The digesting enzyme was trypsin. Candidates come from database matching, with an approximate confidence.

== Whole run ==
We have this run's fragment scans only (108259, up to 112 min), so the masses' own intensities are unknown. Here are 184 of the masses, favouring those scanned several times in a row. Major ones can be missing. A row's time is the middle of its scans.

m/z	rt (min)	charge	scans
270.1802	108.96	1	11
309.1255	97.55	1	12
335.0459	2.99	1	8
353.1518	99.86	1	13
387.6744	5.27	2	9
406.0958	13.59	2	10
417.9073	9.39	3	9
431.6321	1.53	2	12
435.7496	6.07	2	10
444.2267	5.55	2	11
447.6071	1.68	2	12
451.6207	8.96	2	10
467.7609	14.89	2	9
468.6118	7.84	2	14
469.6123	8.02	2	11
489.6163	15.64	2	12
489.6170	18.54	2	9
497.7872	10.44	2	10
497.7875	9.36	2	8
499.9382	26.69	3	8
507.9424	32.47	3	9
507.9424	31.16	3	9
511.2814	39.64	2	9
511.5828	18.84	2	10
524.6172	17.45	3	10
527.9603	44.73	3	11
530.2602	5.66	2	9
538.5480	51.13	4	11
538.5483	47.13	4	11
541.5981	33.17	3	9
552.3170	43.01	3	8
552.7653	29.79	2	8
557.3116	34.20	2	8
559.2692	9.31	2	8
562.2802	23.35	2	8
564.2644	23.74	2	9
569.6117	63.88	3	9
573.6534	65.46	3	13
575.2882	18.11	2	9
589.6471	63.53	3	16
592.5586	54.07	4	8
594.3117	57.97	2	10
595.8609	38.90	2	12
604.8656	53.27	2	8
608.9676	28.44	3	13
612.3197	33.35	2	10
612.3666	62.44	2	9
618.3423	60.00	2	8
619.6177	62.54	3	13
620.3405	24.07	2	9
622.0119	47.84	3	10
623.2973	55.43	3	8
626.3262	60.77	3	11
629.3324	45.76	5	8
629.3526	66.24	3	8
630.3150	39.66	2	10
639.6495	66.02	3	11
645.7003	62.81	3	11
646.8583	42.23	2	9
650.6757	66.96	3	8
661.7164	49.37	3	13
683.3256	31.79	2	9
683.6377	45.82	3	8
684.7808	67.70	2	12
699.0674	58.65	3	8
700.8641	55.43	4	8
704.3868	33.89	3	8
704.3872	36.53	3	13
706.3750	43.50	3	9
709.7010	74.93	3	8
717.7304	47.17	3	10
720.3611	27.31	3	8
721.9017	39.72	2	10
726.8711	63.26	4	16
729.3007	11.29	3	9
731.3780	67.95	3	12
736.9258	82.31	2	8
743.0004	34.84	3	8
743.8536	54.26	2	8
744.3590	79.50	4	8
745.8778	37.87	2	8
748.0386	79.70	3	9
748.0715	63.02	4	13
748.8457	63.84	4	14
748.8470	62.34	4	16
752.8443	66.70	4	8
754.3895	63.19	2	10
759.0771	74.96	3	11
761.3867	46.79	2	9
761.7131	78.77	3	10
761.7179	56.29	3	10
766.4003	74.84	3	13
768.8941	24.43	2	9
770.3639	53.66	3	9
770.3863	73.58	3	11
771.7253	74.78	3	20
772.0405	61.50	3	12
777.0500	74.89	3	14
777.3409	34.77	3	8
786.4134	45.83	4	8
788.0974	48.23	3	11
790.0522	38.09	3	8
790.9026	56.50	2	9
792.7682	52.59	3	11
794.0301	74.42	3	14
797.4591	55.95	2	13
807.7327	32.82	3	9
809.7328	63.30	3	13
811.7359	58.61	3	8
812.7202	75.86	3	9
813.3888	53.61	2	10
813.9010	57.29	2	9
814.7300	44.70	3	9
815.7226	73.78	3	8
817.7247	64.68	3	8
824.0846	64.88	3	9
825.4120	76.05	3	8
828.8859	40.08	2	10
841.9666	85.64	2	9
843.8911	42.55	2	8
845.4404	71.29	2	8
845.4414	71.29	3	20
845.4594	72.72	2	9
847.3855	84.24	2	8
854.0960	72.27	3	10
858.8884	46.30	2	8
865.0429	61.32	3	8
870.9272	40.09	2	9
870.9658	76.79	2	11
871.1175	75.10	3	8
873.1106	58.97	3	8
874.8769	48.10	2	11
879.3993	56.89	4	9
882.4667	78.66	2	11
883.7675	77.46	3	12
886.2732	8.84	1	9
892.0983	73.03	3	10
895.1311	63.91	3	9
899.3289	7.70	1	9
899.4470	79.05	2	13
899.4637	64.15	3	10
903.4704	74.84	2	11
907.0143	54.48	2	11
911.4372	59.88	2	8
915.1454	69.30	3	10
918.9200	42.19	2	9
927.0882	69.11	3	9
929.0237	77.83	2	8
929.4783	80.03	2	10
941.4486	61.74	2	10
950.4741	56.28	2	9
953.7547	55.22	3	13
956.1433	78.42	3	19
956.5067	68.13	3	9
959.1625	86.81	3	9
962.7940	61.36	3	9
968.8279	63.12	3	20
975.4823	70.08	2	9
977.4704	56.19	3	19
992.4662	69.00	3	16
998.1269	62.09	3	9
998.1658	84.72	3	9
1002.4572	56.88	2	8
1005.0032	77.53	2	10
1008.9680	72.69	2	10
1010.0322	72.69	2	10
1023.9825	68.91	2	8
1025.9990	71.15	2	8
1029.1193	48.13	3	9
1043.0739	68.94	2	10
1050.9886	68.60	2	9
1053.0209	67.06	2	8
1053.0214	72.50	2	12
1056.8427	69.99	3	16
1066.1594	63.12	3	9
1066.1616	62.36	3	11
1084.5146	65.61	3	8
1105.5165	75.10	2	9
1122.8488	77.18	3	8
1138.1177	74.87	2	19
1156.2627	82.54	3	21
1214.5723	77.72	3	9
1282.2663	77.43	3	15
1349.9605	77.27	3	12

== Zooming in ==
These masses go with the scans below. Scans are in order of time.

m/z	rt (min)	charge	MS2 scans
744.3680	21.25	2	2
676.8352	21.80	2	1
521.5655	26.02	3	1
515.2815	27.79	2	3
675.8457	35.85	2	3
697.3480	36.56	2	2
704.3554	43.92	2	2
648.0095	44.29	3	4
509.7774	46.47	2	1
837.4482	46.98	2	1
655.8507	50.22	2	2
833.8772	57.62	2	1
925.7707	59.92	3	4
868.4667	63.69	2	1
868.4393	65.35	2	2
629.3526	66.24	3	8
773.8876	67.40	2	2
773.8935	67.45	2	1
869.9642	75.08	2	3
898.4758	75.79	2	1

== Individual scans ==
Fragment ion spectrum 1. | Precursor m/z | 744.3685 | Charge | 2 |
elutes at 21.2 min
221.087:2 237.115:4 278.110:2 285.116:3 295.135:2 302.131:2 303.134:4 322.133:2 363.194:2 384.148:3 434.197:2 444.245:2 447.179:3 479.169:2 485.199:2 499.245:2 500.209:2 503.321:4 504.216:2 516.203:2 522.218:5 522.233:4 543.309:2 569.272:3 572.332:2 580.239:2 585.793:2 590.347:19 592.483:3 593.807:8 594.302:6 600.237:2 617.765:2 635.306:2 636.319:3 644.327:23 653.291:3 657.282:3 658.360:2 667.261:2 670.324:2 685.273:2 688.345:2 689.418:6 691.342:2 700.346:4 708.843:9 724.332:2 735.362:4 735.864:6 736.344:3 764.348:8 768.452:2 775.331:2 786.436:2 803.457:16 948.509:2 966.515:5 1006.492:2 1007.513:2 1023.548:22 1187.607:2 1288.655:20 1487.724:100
Best hit: AETYGYNVSDKLK
Assignment confidence: 99%
Ions assigned: y4 at 503.32; y5 at 590.35; y6 at 689.42; y7 at 803.46; y8 at 966.52; y9 at 1023.55; y10²⁺ at 593.81; y11²⁺ at 644.33; y12²⁺ at 708.84; b3 at 302.13; b5 at 522.22; b6 at 685.27; y5-H2O at 572.33; y7-NH3 at 786.44; y8-H2O at 948.51; y12-NH3²⁺ at 700.35; b4-H2O at 447.18; b5-H2O at 504.22; b6-H2O at 667.26; a6 at 657.28; p-H2O²⁺ at 735.36; p-NH3²⁺ at 735.86; p at 1487.72; internal-SDKL at 444.25; internal-TYGY at 485.20

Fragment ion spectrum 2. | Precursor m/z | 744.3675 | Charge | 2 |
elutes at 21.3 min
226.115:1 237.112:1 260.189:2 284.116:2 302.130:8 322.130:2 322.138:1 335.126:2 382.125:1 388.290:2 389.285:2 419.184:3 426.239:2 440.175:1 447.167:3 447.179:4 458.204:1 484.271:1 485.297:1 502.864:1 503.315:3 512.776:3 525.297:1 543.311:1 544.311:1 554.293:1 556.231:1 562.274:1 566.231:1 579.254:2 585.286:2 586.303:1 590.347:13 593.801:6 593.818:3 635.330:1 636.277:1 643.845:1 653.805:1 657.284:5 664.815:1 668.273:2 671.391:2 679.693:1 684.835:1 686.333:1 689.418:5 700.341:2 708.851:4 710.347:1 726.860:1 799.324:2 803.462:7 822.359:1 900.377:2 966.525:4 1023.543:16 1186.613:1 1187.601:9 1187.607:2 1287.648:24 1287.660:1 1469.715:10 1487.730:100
Same precursor as scan 1 and at about the same time. The peaks in common include that scan's y4, y5, y6, y7, y8, y9, y10²⁺ and y12²⁺.
Best hit: AETYGYNVSDKLK
Assignment confidence: 99%
Ions assigned: y3 at 388.29; y4 at 503.32; y5 at 590.35; y6 at 689.42; y7 at 803.46; y8 at 966.53; y9 at 1023.54; y10 at 1186.61; y10²⁺ at 593.80; y11 at 1287.66; y12²⁺ at 708.85; b3 at 302.13; b7 at 799.32; y10-NH3²⁺ at 585.29; y11-H2O²⁺ at 635.33; y12-NH3²⁺ at 700.34; b4-H2O at 447.18; p at 1487.73; internal-TYG at 322.14; y10 M+1 at 1187.61

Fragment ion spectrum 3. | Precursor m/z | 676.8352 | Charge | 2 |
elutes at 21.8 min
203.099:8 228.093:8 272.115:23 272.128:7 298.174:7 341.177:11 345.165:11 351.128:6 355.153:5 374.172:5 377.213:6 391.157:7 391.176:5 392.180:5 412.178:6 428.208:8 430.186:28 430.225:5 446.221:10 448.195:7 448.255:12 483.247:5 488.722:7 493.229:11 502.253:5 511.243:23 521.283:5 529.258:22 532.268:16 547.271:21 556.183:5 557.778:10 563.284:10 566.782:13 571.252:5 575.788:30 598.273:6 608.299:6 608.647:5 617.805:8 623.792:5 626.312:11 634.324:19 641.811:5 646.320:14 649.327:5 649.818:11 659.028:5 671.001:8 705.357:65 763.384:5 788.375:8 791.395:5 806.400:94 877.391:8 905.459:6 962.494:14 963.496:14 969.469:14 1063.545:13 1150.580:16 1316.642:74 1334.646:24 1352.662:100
Best hit: TTSTGVTAADAMVK
Assignment confidence: 99%
Ions assigned: y3 at 377.21; y4 at 448.26; y5 at 563.28; y6 at 634.32; y7 at 705.36; y8 at 806.40; y9 at 905.46; y10 at 962.49; y11 at 1063.55; y11²⁺ at 532.27; y12 at 1150.58; y12²⁺ at 575.79; y13²⁺ at 626.31; b2 at 203.10; b4 at 391.18; b5 at 448.20; b6 at 547.27; y12-H2O²⁺ at 566.78; y13-NH3²⁺ at 617.81; b3-H2O at 272.13; b5-H2O at 430.19; b6-H2O at 529.26; p at 1352.66; y10 M+1 at 963.50

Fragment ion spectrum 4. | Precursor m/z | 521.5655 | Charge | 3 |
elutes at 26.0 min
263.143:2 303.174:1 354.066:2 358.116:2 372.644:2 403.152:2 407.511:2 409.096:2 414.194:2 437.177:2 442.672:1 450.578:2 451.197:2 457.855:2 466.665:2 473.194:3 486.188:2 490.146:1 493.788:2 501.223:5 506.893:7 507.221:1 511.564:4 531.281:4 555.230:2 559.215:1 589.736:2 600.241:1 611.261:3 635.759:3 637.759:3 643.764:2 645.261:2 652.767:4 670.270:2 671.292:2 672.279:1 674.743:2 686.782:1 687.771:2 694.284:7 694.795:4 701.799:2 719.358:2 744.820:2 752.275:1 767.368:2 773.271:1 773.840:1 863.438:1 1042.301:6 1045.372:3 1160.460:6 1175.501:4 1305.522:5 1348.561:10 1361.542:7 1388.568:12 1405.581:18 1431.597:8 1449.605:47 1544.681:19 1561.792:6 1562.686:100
Best hit: ITEIYEGTSEVQR with a calcium ion in place of two protons (+37.947 Da) (unlocalised)
Assignment confidence: 90%
Ions assigned: y2 at 303.17; y4 at 531.28; y6 at 719.36; y11 at 1348.56; y12 at 1449.61; b12 at 1388.57; y12-H2O at 1431.60; p at 1562.69

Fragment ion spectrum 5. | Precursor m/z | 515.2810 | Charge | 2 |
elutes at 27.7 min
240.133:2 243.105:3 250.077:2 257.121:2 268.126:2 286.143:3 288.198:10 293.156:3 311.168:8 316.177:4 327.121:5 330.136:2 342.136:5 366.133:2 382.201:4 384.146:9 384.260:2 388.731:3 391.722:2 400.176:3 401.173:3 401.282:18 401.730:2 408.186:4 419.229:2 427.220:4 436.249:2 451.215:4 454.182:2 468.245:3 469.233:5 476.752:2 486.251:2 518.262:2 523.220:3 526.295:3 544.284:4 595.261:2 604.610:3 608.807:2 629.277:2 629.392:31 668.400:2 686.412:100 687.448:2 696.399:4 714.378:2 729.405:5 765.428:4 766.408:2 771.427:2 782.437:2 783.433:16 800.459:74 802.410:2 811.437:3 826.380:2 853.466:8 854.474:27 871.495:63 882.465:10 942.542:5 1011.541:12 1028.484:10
Best hit: SAANGIDIIR
Assignment confidence: 99%
Ions assigned: y2 at 288.20; y3 at 401.28; y5 at 629.39; y6 at 686.41; y7 at 800.46; y8 at 871.50; y8²⁺ at 436.25; y9 at 942.54; b5 at 401.17; b7 at 629.28; y3-NH3 at 384.26; y6-H2O at 668.40; y7-H2O at 782.44; y7-NH3 at 783.43; y7-H2O²⁺ at 391.72; y8-H2O at 853.47; y8-NH3 at 854.47; b4-NH3 at 327.12; b5-NH3 at 384.15; internal-ANG at 243.11; internal-AAN at 257.12; internal-NGID at 400.18

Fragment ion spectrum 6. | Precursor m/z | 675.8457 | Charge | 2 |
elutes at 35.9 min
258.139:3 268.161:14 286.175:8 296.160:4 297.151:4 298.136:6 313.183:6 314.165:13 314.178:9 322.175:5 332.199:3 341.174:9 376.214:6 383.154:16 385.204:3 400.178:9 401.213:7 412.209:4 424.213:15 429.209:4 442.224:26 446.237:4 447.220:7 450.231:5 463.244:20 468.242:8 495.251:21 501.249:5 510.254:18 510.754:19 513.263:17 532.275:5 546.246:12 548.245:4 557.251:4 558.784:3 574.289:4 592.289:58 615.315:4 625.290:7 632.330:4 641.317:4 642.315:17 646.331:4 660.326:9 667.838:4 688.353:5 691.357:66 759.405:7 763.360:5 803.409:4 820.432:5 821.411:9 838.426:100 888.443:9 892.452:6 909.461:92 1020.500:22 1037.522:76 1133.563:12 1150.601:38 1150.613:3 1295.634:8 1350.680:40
Best hit: EAIQAFVESTQK
Assignment confidence: 99%
Ions assigned: y3 at 376.21; y4 at 463.24; y5 at 592.29; y6 at 691.36; y7 at 838.43; y8 at 909.46; y9 at 1037.52; y10 at 1150.61; b3 at 314.17; b4 at 442.22; b5 at 513.26; b6 at 660.33; b7 at 759.41; b8 at 888.44; y2-NH3 at 258.14; y5-H2O at 574.29; y7-H2O at 820.43; y7-NH3 at 821.41; y8-NH3 at 892.45; y8-H2O²⁺ at 446.24; y9-NH3 at 1020.50; y9-H2O²⁺ at 510.25; y9-NH3²⁺ at 510.75; y10-NH3 at 1133.56; b3-H2O at 296.16; b4-H2O at 424.21; b5-H2O at 495.25; b6-H2O at 642.32; a3 at 286.18; p at 1350.68; internal-AIQ at 313.18; internal-AFVE at 447.22

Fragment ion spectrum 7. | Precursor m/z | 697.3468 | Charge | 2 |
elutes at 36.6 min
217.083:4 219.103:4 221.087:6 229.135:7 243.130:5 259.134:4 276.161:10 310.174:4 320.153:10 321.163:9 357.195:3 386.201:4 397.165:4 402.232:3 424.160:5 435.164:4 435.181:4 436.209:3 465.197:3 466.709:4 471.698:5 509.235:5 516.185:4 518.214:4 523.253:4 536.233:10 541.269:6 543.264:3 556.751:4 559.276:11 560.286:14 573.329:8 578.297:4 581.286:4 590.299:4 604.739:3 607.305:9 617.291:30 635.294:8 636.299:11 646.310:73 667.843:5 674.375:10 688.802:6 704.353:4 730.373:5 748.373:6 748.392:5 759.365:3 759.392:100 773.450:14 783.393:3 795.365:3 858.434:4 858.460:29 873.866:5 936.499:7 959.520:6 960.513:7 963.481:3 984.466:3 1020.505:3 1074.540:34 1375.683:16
Best hit: GYVDTVISPADTR
Assignment confidence: 99%
Ions assigned: y2 at 276.16; y5 at 559.28; y6 at 646.31; y7 at 759.39; y8 at 858.46; y9 at 959.52; y10 at 1074.54; b2 at 221.09; b3 at 320.15; b4 at 435.18; b5 at 536.23; b6 at 635.29; b7 at 748.39; y2-NH3 at 259.13; y5-H2O at 541.27; y11-H2O²⁺ at 578.30; b5-H2O at 518.21; b6-H2O at 617.29; b7-H2O at 730.37; a6 at 607.31

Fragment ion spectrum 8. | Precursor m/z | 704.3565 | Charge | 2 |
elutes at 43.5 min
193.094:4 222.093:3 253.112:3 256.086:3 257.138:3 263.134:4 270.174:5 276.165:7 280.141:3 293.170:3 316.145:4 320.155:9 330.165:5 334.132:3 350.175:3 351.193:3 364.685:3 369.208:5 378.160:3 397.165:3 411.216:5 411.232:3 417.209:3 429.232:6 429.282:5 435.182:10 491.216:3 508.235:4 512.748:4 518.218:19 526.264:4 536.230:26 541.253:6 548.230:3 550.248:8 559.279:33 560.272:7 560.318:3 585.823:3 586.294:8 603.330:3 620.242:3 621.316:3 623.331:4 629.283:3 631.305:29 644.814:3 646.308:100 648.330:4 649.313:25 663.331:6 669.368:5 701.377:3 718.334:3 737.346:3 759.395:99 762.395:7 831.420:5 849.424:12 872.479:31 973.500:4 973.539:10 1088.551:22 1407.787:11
Best hit: unassigned

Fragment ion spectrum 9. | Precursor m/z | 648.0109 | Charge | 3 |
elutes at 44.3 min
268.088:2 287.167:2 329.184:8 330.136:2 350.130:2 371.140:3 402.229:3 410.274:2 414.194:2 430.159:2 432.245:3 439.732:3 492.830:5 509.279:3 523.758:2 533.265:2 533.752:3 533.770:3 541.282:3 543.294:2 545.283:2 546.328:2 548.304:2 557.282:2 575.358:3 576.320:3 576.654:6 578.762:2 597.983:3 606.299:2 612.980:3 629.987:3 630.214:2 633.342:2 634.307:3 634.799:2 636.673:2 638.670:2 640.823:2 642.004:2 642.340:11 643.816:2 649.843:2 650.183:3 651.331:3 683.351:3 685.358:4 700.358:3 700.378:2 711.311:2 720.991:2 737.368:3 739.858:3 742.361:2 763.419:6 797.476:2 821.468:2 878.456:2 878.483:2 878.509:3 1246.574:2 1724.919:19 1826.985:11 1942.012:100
Best hit: DTSLKVPHGEYGIIVDAK
Assignment confidence: 90%
Ions assigned: y4 at 432.25; y8 at 878.51; y12²⁺ at 649.84; y14²⁺ at 763.42; y17 at 1826.99; b5 at 545.28; b8 at 878.48; b8²⁺ at 439.73; b16 at 1724.92; y12-H2O²⁺ at 640.82; b10-H2O²⁺ at 523.76; b12-NH3²⁺ at 634.31; p-H2O³⁺ at 642.00; p-NH3³⁺ at 642.34

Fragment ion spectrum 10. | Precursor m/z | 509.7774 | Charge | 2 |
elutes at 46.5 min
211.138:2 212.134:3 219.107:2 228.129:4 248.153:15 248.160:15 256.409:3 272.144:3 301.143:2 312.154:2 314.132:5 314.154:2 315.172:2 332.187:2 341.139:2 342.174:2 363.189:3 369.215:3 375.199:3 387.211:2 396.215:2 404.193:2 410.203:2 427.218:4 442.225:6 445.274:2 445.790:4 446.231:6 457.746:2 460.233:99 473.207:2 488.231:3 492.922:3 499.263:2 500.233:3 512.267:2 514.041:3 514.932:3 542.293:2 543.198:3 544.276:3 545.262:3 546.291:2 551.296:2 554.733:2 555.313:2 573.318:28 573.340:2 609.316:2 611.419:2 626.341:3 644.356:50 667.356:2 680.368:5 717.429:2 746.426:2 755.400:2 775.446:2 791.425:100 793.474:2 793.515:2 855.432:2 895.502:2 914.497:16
Best hit: NIFALPDTK
Assignment confidence: 99%
Ions assigned: y2 at 248.16; y3 at 363.19; y4 at 460.23; y5 at 573.32; y6 at 644.36; y7 at 791.43; y7²⁺ at 396.22; b2 at 228.13; b3 at 375.20; b4 at 446.23; y4-H2O at 442.23; y5-H2O at 555.31; y6-H2O at 626.34; y7-H2O²⁺ at 387.21; b5-NH3 at 542.29; b8-NH3 at 855.43; internal-PDT at 314.13; internal-LPDT at 427.22; internal-IFAL at 445.27

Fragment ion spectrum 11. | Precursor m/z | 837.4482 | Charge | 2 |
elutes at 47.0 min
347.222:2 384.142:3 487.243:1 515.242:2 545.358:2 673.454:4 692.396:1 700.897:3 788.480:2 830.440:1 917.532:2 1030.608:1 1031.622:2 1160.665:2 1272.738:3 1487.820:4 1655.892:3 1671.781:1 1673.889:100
Best hit: DASQLELEDKVVSIK
Assignment confidence: 99%
Ions assigned: y3 at 347.22; y5 at 545.36; y6 at 673.45; y7 at 788.48; y8 at 917.53; y9 at 1030.61; y11 at 1272.74; y12²⁺ at 700.90; y13 at 1487.82; b5 at 515.24; a5 at 487.24; p at 1673.89

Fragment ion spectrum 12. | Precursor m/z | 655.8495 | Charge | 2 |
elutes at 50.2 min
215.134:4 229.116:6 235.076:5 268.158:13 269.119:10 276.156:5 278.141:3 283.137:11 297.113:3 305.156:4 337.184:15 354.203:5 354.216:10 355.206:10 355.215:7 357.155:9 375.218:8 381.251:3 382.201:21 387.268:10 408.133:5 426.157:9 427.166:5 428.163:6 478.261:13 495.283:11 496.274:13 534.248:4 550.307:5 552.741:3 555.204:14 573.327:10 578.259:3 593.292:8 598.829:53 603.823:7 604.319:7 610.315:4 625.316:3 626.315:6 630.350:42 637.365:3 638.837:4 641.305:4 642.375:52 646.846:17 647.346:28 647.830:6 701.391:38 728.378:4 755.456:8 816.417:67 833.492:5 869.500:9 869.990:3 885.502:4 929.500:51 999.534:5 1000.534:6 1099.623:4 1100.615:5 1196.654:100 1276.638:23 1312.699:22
Best hit: NPGLIDAGADLVR
Assignment confidence: 99%
Ions assigned: y3 at 387.27; y5 at 573.33; y6 at 630.35; y7 at 701.39; y8 at 816.42; y9 at 929.50; y11 at 1099.62; y11²⁺ at 550.31; y12 at 1196.65; y12²⁺ at 598.83; b3 at 269.12; b4 at 382.20; b5 at 495.28; b6 at 610.32; b5-NH3 at 478.26; b6-NH3 at 593.29; p-H2O²⁺ at 646.85; p-NH3²⁺ at 647.35; internal-ID at 229.12; internal-PGLID at 496.27
Another precursor seems to contribute: FYDELPAVVEK (2+), giving y3 at 375.22; b4 at 555.20; y6 at 642.38; y7 at 755.46; y9 at 999.53

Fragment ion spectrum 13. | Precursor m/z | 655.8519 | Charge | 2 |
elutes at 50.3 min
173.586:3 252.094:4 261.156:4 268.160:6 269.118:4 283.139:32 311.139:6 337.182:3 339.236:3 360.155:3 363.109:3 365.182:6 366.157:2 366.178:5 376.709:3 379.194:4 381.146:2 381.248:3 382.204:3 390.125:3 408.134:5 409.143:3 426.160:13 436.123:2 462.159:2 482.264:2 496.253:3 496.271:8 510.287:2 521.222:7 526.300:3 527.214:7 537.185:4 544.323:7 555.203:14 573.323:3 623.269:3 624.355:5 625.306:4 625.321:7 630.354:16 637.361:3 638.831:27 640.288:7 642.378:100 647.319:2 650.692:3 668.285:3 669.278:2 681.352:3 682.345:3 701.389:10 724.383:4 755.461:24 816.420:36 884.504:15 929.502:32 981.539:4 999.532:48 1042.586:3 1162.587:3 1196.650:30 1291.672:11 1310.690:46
Same precursor as scan 12 and at about the same time. The peaks in common include that scan's b3, b4, y5, y6, y7, y8, y9 and y12.
Best hit: NPGLIDAGADLVR
Assignment confidence: 99%
Ions assigned: y5 at 573.32; y6 at 630.35; y7 at 701.39; y8 at 816.42; y9 at 929.50; y10 at 1042.59; y12 at 1196.65; b3 at 269.12; b4 at 382.20; b7 at 681.35; b3-NH3 at 252.09; b4-NH3 at 365.18; p at 1310.69; internal-PGLI at 381.25; internal-PGLID at 496.27
Another precursor seems to contribute: FYDELPAVVEK (2+), giving b2 at 311.14; b3 at 426.16; b4 at 555.20; y6 at 642.38; b5 at 668.29; y7 at 755.46; y8 at 884.50; y9 at 999.53; y10 at 1162.59

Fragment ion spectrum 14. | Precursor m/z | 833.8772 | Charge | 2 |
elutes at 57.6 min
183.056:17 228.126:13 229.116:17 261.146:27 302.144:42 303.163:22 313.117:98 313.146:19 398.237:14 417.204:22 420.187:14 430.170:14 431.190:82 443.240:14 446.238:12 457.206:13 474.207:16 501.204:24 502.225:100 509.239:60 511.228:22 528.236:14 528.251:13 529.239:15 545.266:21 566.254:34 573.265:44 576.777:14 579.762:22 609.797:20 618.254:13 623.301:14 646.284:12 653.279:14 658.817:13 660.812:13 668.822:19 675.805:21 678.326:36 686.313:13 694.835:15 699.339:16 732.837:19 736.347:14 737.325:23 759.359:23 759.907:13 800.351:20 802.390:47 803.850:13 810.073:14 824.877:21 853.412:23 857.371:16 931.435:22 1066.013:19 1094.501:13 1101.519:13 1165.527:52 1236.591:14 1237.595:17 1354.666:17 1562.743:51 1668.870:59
Best hit: AMVEAAYEHVGPVYM
Assignment confidence: 99%
Ions assigned: y2 at 313.12; y4 at 509.24; y5 at 566.25; y7 at 802.39; y8 at 931.44; y9 at 1094.50; y10 at 1165.53; y11 at 1236.59; y13²⁺ at 732.84; b4 at 431.19; b5 at 502.23; b6 at 573.27; b7 at 736.35; b10 at 1101.52; b11²⁺ at 579.76; b13 at 1354.67; b14²⁺ at 759.36; y8-H2O²⁺ at 457.21; b13-H2O²⁺ at 668.82; p-H2O²⁺ at 824.88; internal-VE at 229.12; internal-YEH at 430.17; internal-AYEH at 501.20; internal-YEHV at 529.24; y11 M+1 at 1237.60

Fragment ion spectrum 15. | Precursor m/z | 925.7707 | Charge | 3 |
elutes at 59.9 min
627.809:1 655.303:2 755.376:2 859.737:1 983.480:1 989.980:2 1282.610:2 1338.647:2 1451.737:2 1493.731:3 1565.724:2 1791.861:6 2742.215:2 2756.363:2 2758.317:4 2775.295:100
Best hit: VVGGEEARPNSWPWQVSLQYSSNGK
Assignment confidence: 60%
Could also be: none of these (prob. 40%)
Ions assigned: y6 at 655.30; y9 at 983.48; y13 at 1493.73; y23³⁺ at 859.74; y24²⁺ at 1338.65; b12 at 1282.61; b14 at 1565.72

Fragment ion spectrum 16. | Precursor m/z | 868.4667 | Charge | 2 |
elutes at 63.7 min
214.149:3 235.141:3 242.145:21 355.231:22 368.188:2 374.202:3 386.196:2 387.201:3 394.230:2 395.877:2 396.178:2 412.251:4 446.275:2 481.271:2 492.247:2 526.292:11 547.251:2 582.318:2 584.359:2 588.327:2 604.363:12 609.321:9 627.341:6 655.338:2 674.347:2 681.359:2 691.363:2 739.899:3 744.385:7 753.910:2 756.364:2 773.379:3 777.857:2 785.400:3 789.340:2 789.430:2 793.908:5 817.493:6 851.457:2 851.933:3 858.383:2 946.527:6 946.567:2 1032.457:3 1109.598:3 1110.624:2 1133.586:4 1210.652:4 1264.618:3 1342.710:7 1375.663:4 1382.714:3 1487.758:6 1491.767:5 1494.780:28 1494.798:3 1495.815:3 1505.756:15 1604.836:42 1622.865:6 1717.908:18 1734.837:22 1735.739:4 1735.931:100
Best hit: IQIGNTYEGRPIYVL
Assignment confidence: 99%
Ions assigned: y3 at 394.23; y5 at 604.36; y7 at 817.49; y8 at 946.53; y9 at 1109.60; y10 at 1210.65; y12²⁺ at 691.36; y13 at 1494.80; y14 at 1622.87; b2 at 242.15; b3 at 355.23; b4 at 412.25; b5 at 526.29; b6 at 627.34; b12 at 1342.71; b13 at 1505.76; b14 at 1604.84; b6-H2O at 609.32; b7-NH3 at 773.38; b13-H2O at 1487.76; b13-H2O²⁺ at 744.39; b14-H2O²⁺ at 793.91; p at 1735.93; internal-PIY at 374.20

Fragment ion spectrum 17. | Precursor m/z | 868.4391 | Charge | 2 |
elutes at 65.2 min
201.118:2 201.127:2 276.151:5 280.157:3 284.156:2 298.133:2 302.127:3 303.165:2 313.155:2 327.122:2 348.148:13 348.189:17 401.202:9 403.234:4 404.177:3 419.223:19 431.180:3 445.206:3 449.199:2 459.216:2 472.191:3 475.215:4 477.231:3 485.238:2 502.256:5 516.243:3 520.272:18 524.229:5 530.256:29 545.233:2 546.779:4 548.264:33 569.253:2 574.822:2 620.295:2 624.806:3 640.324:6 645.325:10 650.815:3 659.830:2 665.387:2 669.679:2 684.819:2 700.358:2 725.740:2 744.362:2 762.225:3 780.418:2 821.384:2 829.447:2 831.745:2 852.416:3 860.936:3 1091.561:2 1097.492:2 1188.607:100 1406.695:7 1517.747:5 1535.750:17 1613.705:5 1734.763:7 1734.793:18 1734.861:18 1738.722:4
Best hit: TVFAEPPVDDLYLEK
Assignment confidence: 99%
Ions assigned: y2 at 276.15; y5 at 665.39; y6 at 780.42; y9 at 1091.56; y10 at 1188.61; y13 at 1535.75; b2 at 201.13; b3 at 348.19; b4 at 419.22; b5 at 548.26; b6 at 645.33; y11-NH3²⁺ at 650.82; y13-H2O at 1517.75; b5-H2O at 530.26; a5 at 520.27; internal-FAEP at 445.21; internal-PPVDD at 524.23

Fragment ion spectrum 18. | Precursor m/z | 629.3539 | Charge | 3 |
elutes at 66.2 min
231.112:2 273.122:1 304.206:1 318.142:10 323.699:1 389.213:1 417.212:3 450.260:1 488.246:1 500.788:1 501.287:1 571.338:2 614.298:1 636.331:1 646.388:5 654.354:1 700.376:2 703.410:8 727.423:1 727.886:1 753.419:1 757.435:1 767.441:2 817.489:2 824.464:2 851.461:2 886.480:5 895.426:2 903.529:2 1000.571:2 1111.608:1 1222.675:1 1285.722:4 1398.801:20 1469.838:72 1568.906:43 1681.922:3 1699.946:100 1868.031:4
Best hit: SVMVALREPSLGPVFGVK
Assignment confidence: 99%
Ions assigned: y4 at 450.26; y6 at 646.39; y6²⁺ at 323.70; y7 at 703.41; y9 at 903.53; y10 at 1000.57; y10²⁺ at 500.79; y12 at 1285.72; y13 at 1398.80; y14 at 1469.84; y15 at 1568.91; y16 at 1699.95; b3 at 318.14; b4 at 417.21; b5 at 488.25; b7 at 757.44; b8 at 886.48; y11-H2O at 1111.61; y16-H2O at 1681.92; b12-H2O at 1222.68; y10²⁺ M+1 at 501.29

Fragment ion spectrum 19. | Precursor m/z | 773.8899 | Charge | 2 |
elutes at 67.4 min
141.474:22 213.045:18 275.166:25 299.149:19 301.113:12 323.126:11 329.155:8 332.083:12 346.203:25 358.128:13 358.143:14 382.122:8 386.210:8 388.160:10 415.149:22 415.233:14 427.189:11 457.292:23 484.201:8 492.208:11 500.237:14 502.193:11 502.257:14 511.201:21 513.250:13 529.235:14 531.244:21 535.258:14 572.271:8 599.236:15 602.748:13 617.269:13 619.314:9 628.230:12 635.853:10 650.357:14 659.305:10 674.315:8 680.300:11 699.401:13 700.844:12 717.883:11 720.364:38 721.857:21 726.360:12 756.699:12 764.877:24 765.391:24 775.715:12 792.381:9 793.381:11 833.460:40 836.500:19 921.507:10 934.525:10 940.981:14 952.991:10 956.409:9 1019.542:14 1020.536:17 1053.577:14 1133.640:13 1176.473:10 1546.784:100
Best hit: NDAGGLSVLTSWAAGK
Assignment confidence: 99%
Ions assigned: y3 at 275.17; y4 at 346.20; y6 at 619.31; y7 at 720.36; y8 at 833.46; y10 at 1019.54; b3 at 301.11; b4 at 358.14; b5 at 415.15; y14-H2O²⁺ at 650.36; p-H2O²⁺ at 764.88; p-NH3²⁺ at 765.39; p at 1546.78; y10 M+1 at 1020.54

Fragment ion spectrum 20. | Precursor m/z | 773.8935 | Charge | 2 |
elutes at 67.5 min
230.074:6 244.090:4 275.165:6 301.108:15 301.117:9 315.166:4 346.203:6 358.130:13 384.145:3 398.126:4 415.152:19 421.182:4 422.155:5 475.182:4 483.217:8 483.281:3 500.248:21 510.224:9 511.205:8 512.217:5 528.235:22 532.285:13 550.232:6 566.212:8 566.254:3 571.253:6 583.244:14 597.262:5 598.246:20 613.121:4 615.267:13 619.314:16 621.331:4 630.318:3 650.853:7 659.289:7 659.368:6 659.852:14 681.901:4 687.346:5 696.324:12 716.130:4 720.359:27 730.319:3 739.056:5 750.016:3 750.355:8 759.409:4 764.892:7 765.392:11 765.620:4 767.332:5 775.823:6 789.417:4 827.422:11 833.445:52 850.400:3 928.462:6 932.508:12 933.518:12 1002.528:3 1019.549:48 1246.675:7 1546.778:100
Same precursor as scan 19 and at about the same time. Recurring here: scan 19's b3, b5, y3, y4, y6, y7, y8 and y10.
Best hit: NDAGGLSVLTSWAAGK
Assignment confidence: 99%
Ions assigned: y3 at 275.17; y4 at 346.20; y5 at 532.29; y6 at 619.31; y7 at 720.36; y8 at 833.45; y9 at 932.51; y10 at 1019.55; y13 at 1246.68; y14²⁺ at 659.37; b2 at 230.07; b3 at 301.12; b4 at 358.13; b5 at 415.15; b6 at 528.24; b7 at 615.27; b9 at 827.42; b10 at 928.46; y10-NH3 at 1002.53; y14-NH3²⁺ at 650.85; b5-NH3 at 398.13; b6-H2O at 510.22; b6-NH3 at 511.21; b7-H2O at 597.26; b7-NH3 at 598.25; b8-H2O at 696.32; p-H2O²⁺ at 764.89; p-NH3²⁺ at 765.39; p at 1546.78; internal-DAG at 244.09; y9 M+1 at 933.52

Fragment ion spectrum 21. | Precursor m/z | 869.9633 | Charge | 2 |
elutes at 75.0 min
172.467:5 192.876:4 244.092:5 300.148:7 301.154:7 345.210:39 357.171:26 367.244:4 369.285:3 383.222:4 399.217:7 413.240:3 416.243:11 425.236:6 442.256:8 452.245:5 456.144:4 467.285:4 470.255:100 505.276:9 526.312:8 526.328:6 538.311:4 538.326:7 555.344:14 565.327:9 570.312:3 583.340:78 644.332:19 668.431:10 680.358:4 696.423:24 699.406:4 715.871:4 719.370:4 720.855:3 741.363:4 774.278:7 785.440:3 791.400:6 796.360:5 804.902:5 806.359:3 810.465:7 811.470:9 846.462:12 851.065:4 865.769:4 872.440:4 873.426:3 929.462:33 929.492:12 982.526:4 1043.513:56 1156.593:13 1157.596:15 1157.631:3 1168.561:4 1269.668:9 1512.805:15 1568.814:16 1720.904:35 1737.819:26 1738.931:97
Best hit: GIIDAILNGDINNAPTK
Assignment confidence: 99%
Ions assigned: y3 at 345.21; y4 at 416.24; y6 at 644.33; y8 at 872.44; y9 at 929.46; y10 at 1043.51; y11 at 1156.59; y12 at 1269.67; y15 at 1568.81; b4 at 399.22; b5 at 470.26; b6 at 583.34; b7 at 696.42; b8 at 810.47; y14-H2O²⁺ at 719.37; b5-H2O at 452.25; b6-H2O at 565.33; a6 at 555.34; a7 at 668.43; y11 M+1 at 1157.60

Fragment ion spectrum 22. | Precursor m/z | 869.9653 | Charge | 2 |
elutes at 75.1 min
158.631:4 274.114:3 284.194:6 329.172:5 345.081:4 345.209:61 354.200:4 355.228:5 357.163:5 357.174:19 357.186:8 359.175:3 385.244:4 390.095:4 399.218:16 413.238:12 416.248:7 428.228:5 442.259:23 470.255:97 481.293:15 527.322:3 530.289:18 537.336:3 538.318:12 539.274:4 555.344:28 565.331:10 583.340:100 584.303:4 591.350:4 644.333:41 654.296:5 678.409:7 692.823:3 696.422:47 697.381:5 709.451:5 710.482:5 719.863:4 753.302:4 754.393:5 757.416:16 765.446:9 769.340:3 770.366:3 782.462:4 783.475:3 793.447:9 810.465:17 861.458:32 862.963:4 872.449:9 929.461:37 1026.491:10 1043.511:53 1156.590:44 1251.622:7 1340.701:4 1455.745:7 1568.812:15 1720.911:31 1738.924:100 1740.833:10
Same precursor as scan 21 and at about the same time. Shared peaks include that scan's y3, y4, y6, y8, y9, y10, y11 and y15.
Best hit: GIIDAILNGDINNAPTK
Assignment confidence: 99%
Ions assigned: y3 at 345.21; y4 at 416.25; y5 at 530.29; y6 at 644.33; y7 at 757.42; y8 at 872.45; y9 at 929.46; y10 at 1043.51; y11 at 1156.59; y13 at 1340.70; y14 at 1455.75; y15 at 1568.81; b3 at 284.19; b4 at 399.22; b5 at 470.26; b6 at 583.34; b7 at 696.42; b8 at 810.47; y10-NH3 at 1026.49; y14-NH3²⁺ at 719.86; b6-H2O at 565.33; b7-H2O at 678.41; b8-NH3 at 793.45; a5 at 442.26; a6 at 555.34; p-NH3²⁺ at 861.46; p at 1738.92; internal-IIDA at 413.24

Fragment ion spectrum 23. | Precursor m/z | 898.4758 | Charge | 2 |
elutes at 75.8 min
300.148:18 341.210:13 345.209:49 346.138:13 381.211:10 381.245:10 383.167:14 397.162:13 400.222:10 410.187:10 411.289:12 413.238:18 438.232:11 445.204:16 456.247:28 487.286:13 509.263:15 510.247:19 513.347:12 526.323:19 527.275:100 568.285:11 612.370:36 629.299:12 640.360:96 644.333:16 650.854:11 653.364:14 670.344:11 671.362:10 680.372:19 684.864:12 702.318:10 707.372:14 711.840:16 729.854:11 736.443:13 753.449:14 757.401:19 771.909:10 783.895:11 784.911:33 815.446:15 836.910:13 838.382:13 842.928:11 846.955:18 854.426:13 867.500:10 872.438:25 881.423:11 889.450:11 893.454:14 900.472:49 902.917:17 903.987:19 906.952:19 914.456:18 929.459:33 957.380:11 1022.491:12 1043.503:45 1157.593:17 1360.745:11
Against scan 22, this peptide measures about 57.02 Da heavier. Recurring here: that scan's y3, y6, y8, y9 and y10. Shifted by that mass: scan 22's b3 to 341.21, b4 to 456.25, b5 to 527.28, b6 to 640.36, b7 to 753.45.
Best hit: (cam)-GIIDAILNGDINNAPTK
Assignment confidence: 75%
Could also be: none of these (prob. 25%)
Ions assigned: y3 at 345.21; y6 at 644.33; y8 at 872.44; y9 at 929.46; y10 at 1043.50; y15²⁺ at 784.91; b3 at 341.21; b4 at 456.25; b5 at 527.28; b6 at 640.36; b7 at 753.45; y8-H2O at 854.43; b4-H2O at 438.23; b5-H2O at 509.26; a6 at 612.37; internal-IIDA at 413.24

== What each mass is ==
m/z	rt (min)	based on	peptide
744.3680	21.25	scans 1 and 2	AETYGYNVSDKLK
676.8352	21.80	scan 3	TTSTGVTAADAMVK
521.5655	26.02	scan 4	ITEIYEGTSEVQR, carrying a calcium ion in place of two protons (+37.947 Da) at an undetermined site
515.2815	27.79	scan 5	SAANGIDIIR
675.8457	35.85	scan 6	EAIQAFVESTQK
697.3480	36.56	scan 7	GYVDTVISPADTR
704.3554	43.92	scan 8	not assigned
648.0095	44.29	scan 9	DTSLKVPHGEYGIIVDAK
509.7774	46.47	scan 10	NIFALPDTK
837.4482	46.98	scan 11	DASQLELEDKVVSIK
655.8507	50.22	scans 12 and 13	NPGLIDAGADLVR
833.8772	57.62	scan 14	AMVEAAYEHVGPVYM
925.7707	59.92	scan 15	VVGGEEARPNSWPWQVSLQYSSNGK (uncertain)
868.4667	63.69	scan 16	IQIGNTYEGRPIYVL
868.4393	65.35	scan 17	TVFAEPPVDDLYLEK
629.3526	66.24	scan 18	SVMVALREPSLGPVFGVK
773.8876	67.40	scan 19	NDAGGLSVLTSWAAGK
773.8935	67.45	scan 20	NDAGGLSVLTSWAAGK
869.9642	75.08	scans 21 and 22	GIIDAILNGDINNAPTK
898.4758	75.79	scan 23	(cam)-GIIDAILNGDINNAPTK (uncertain)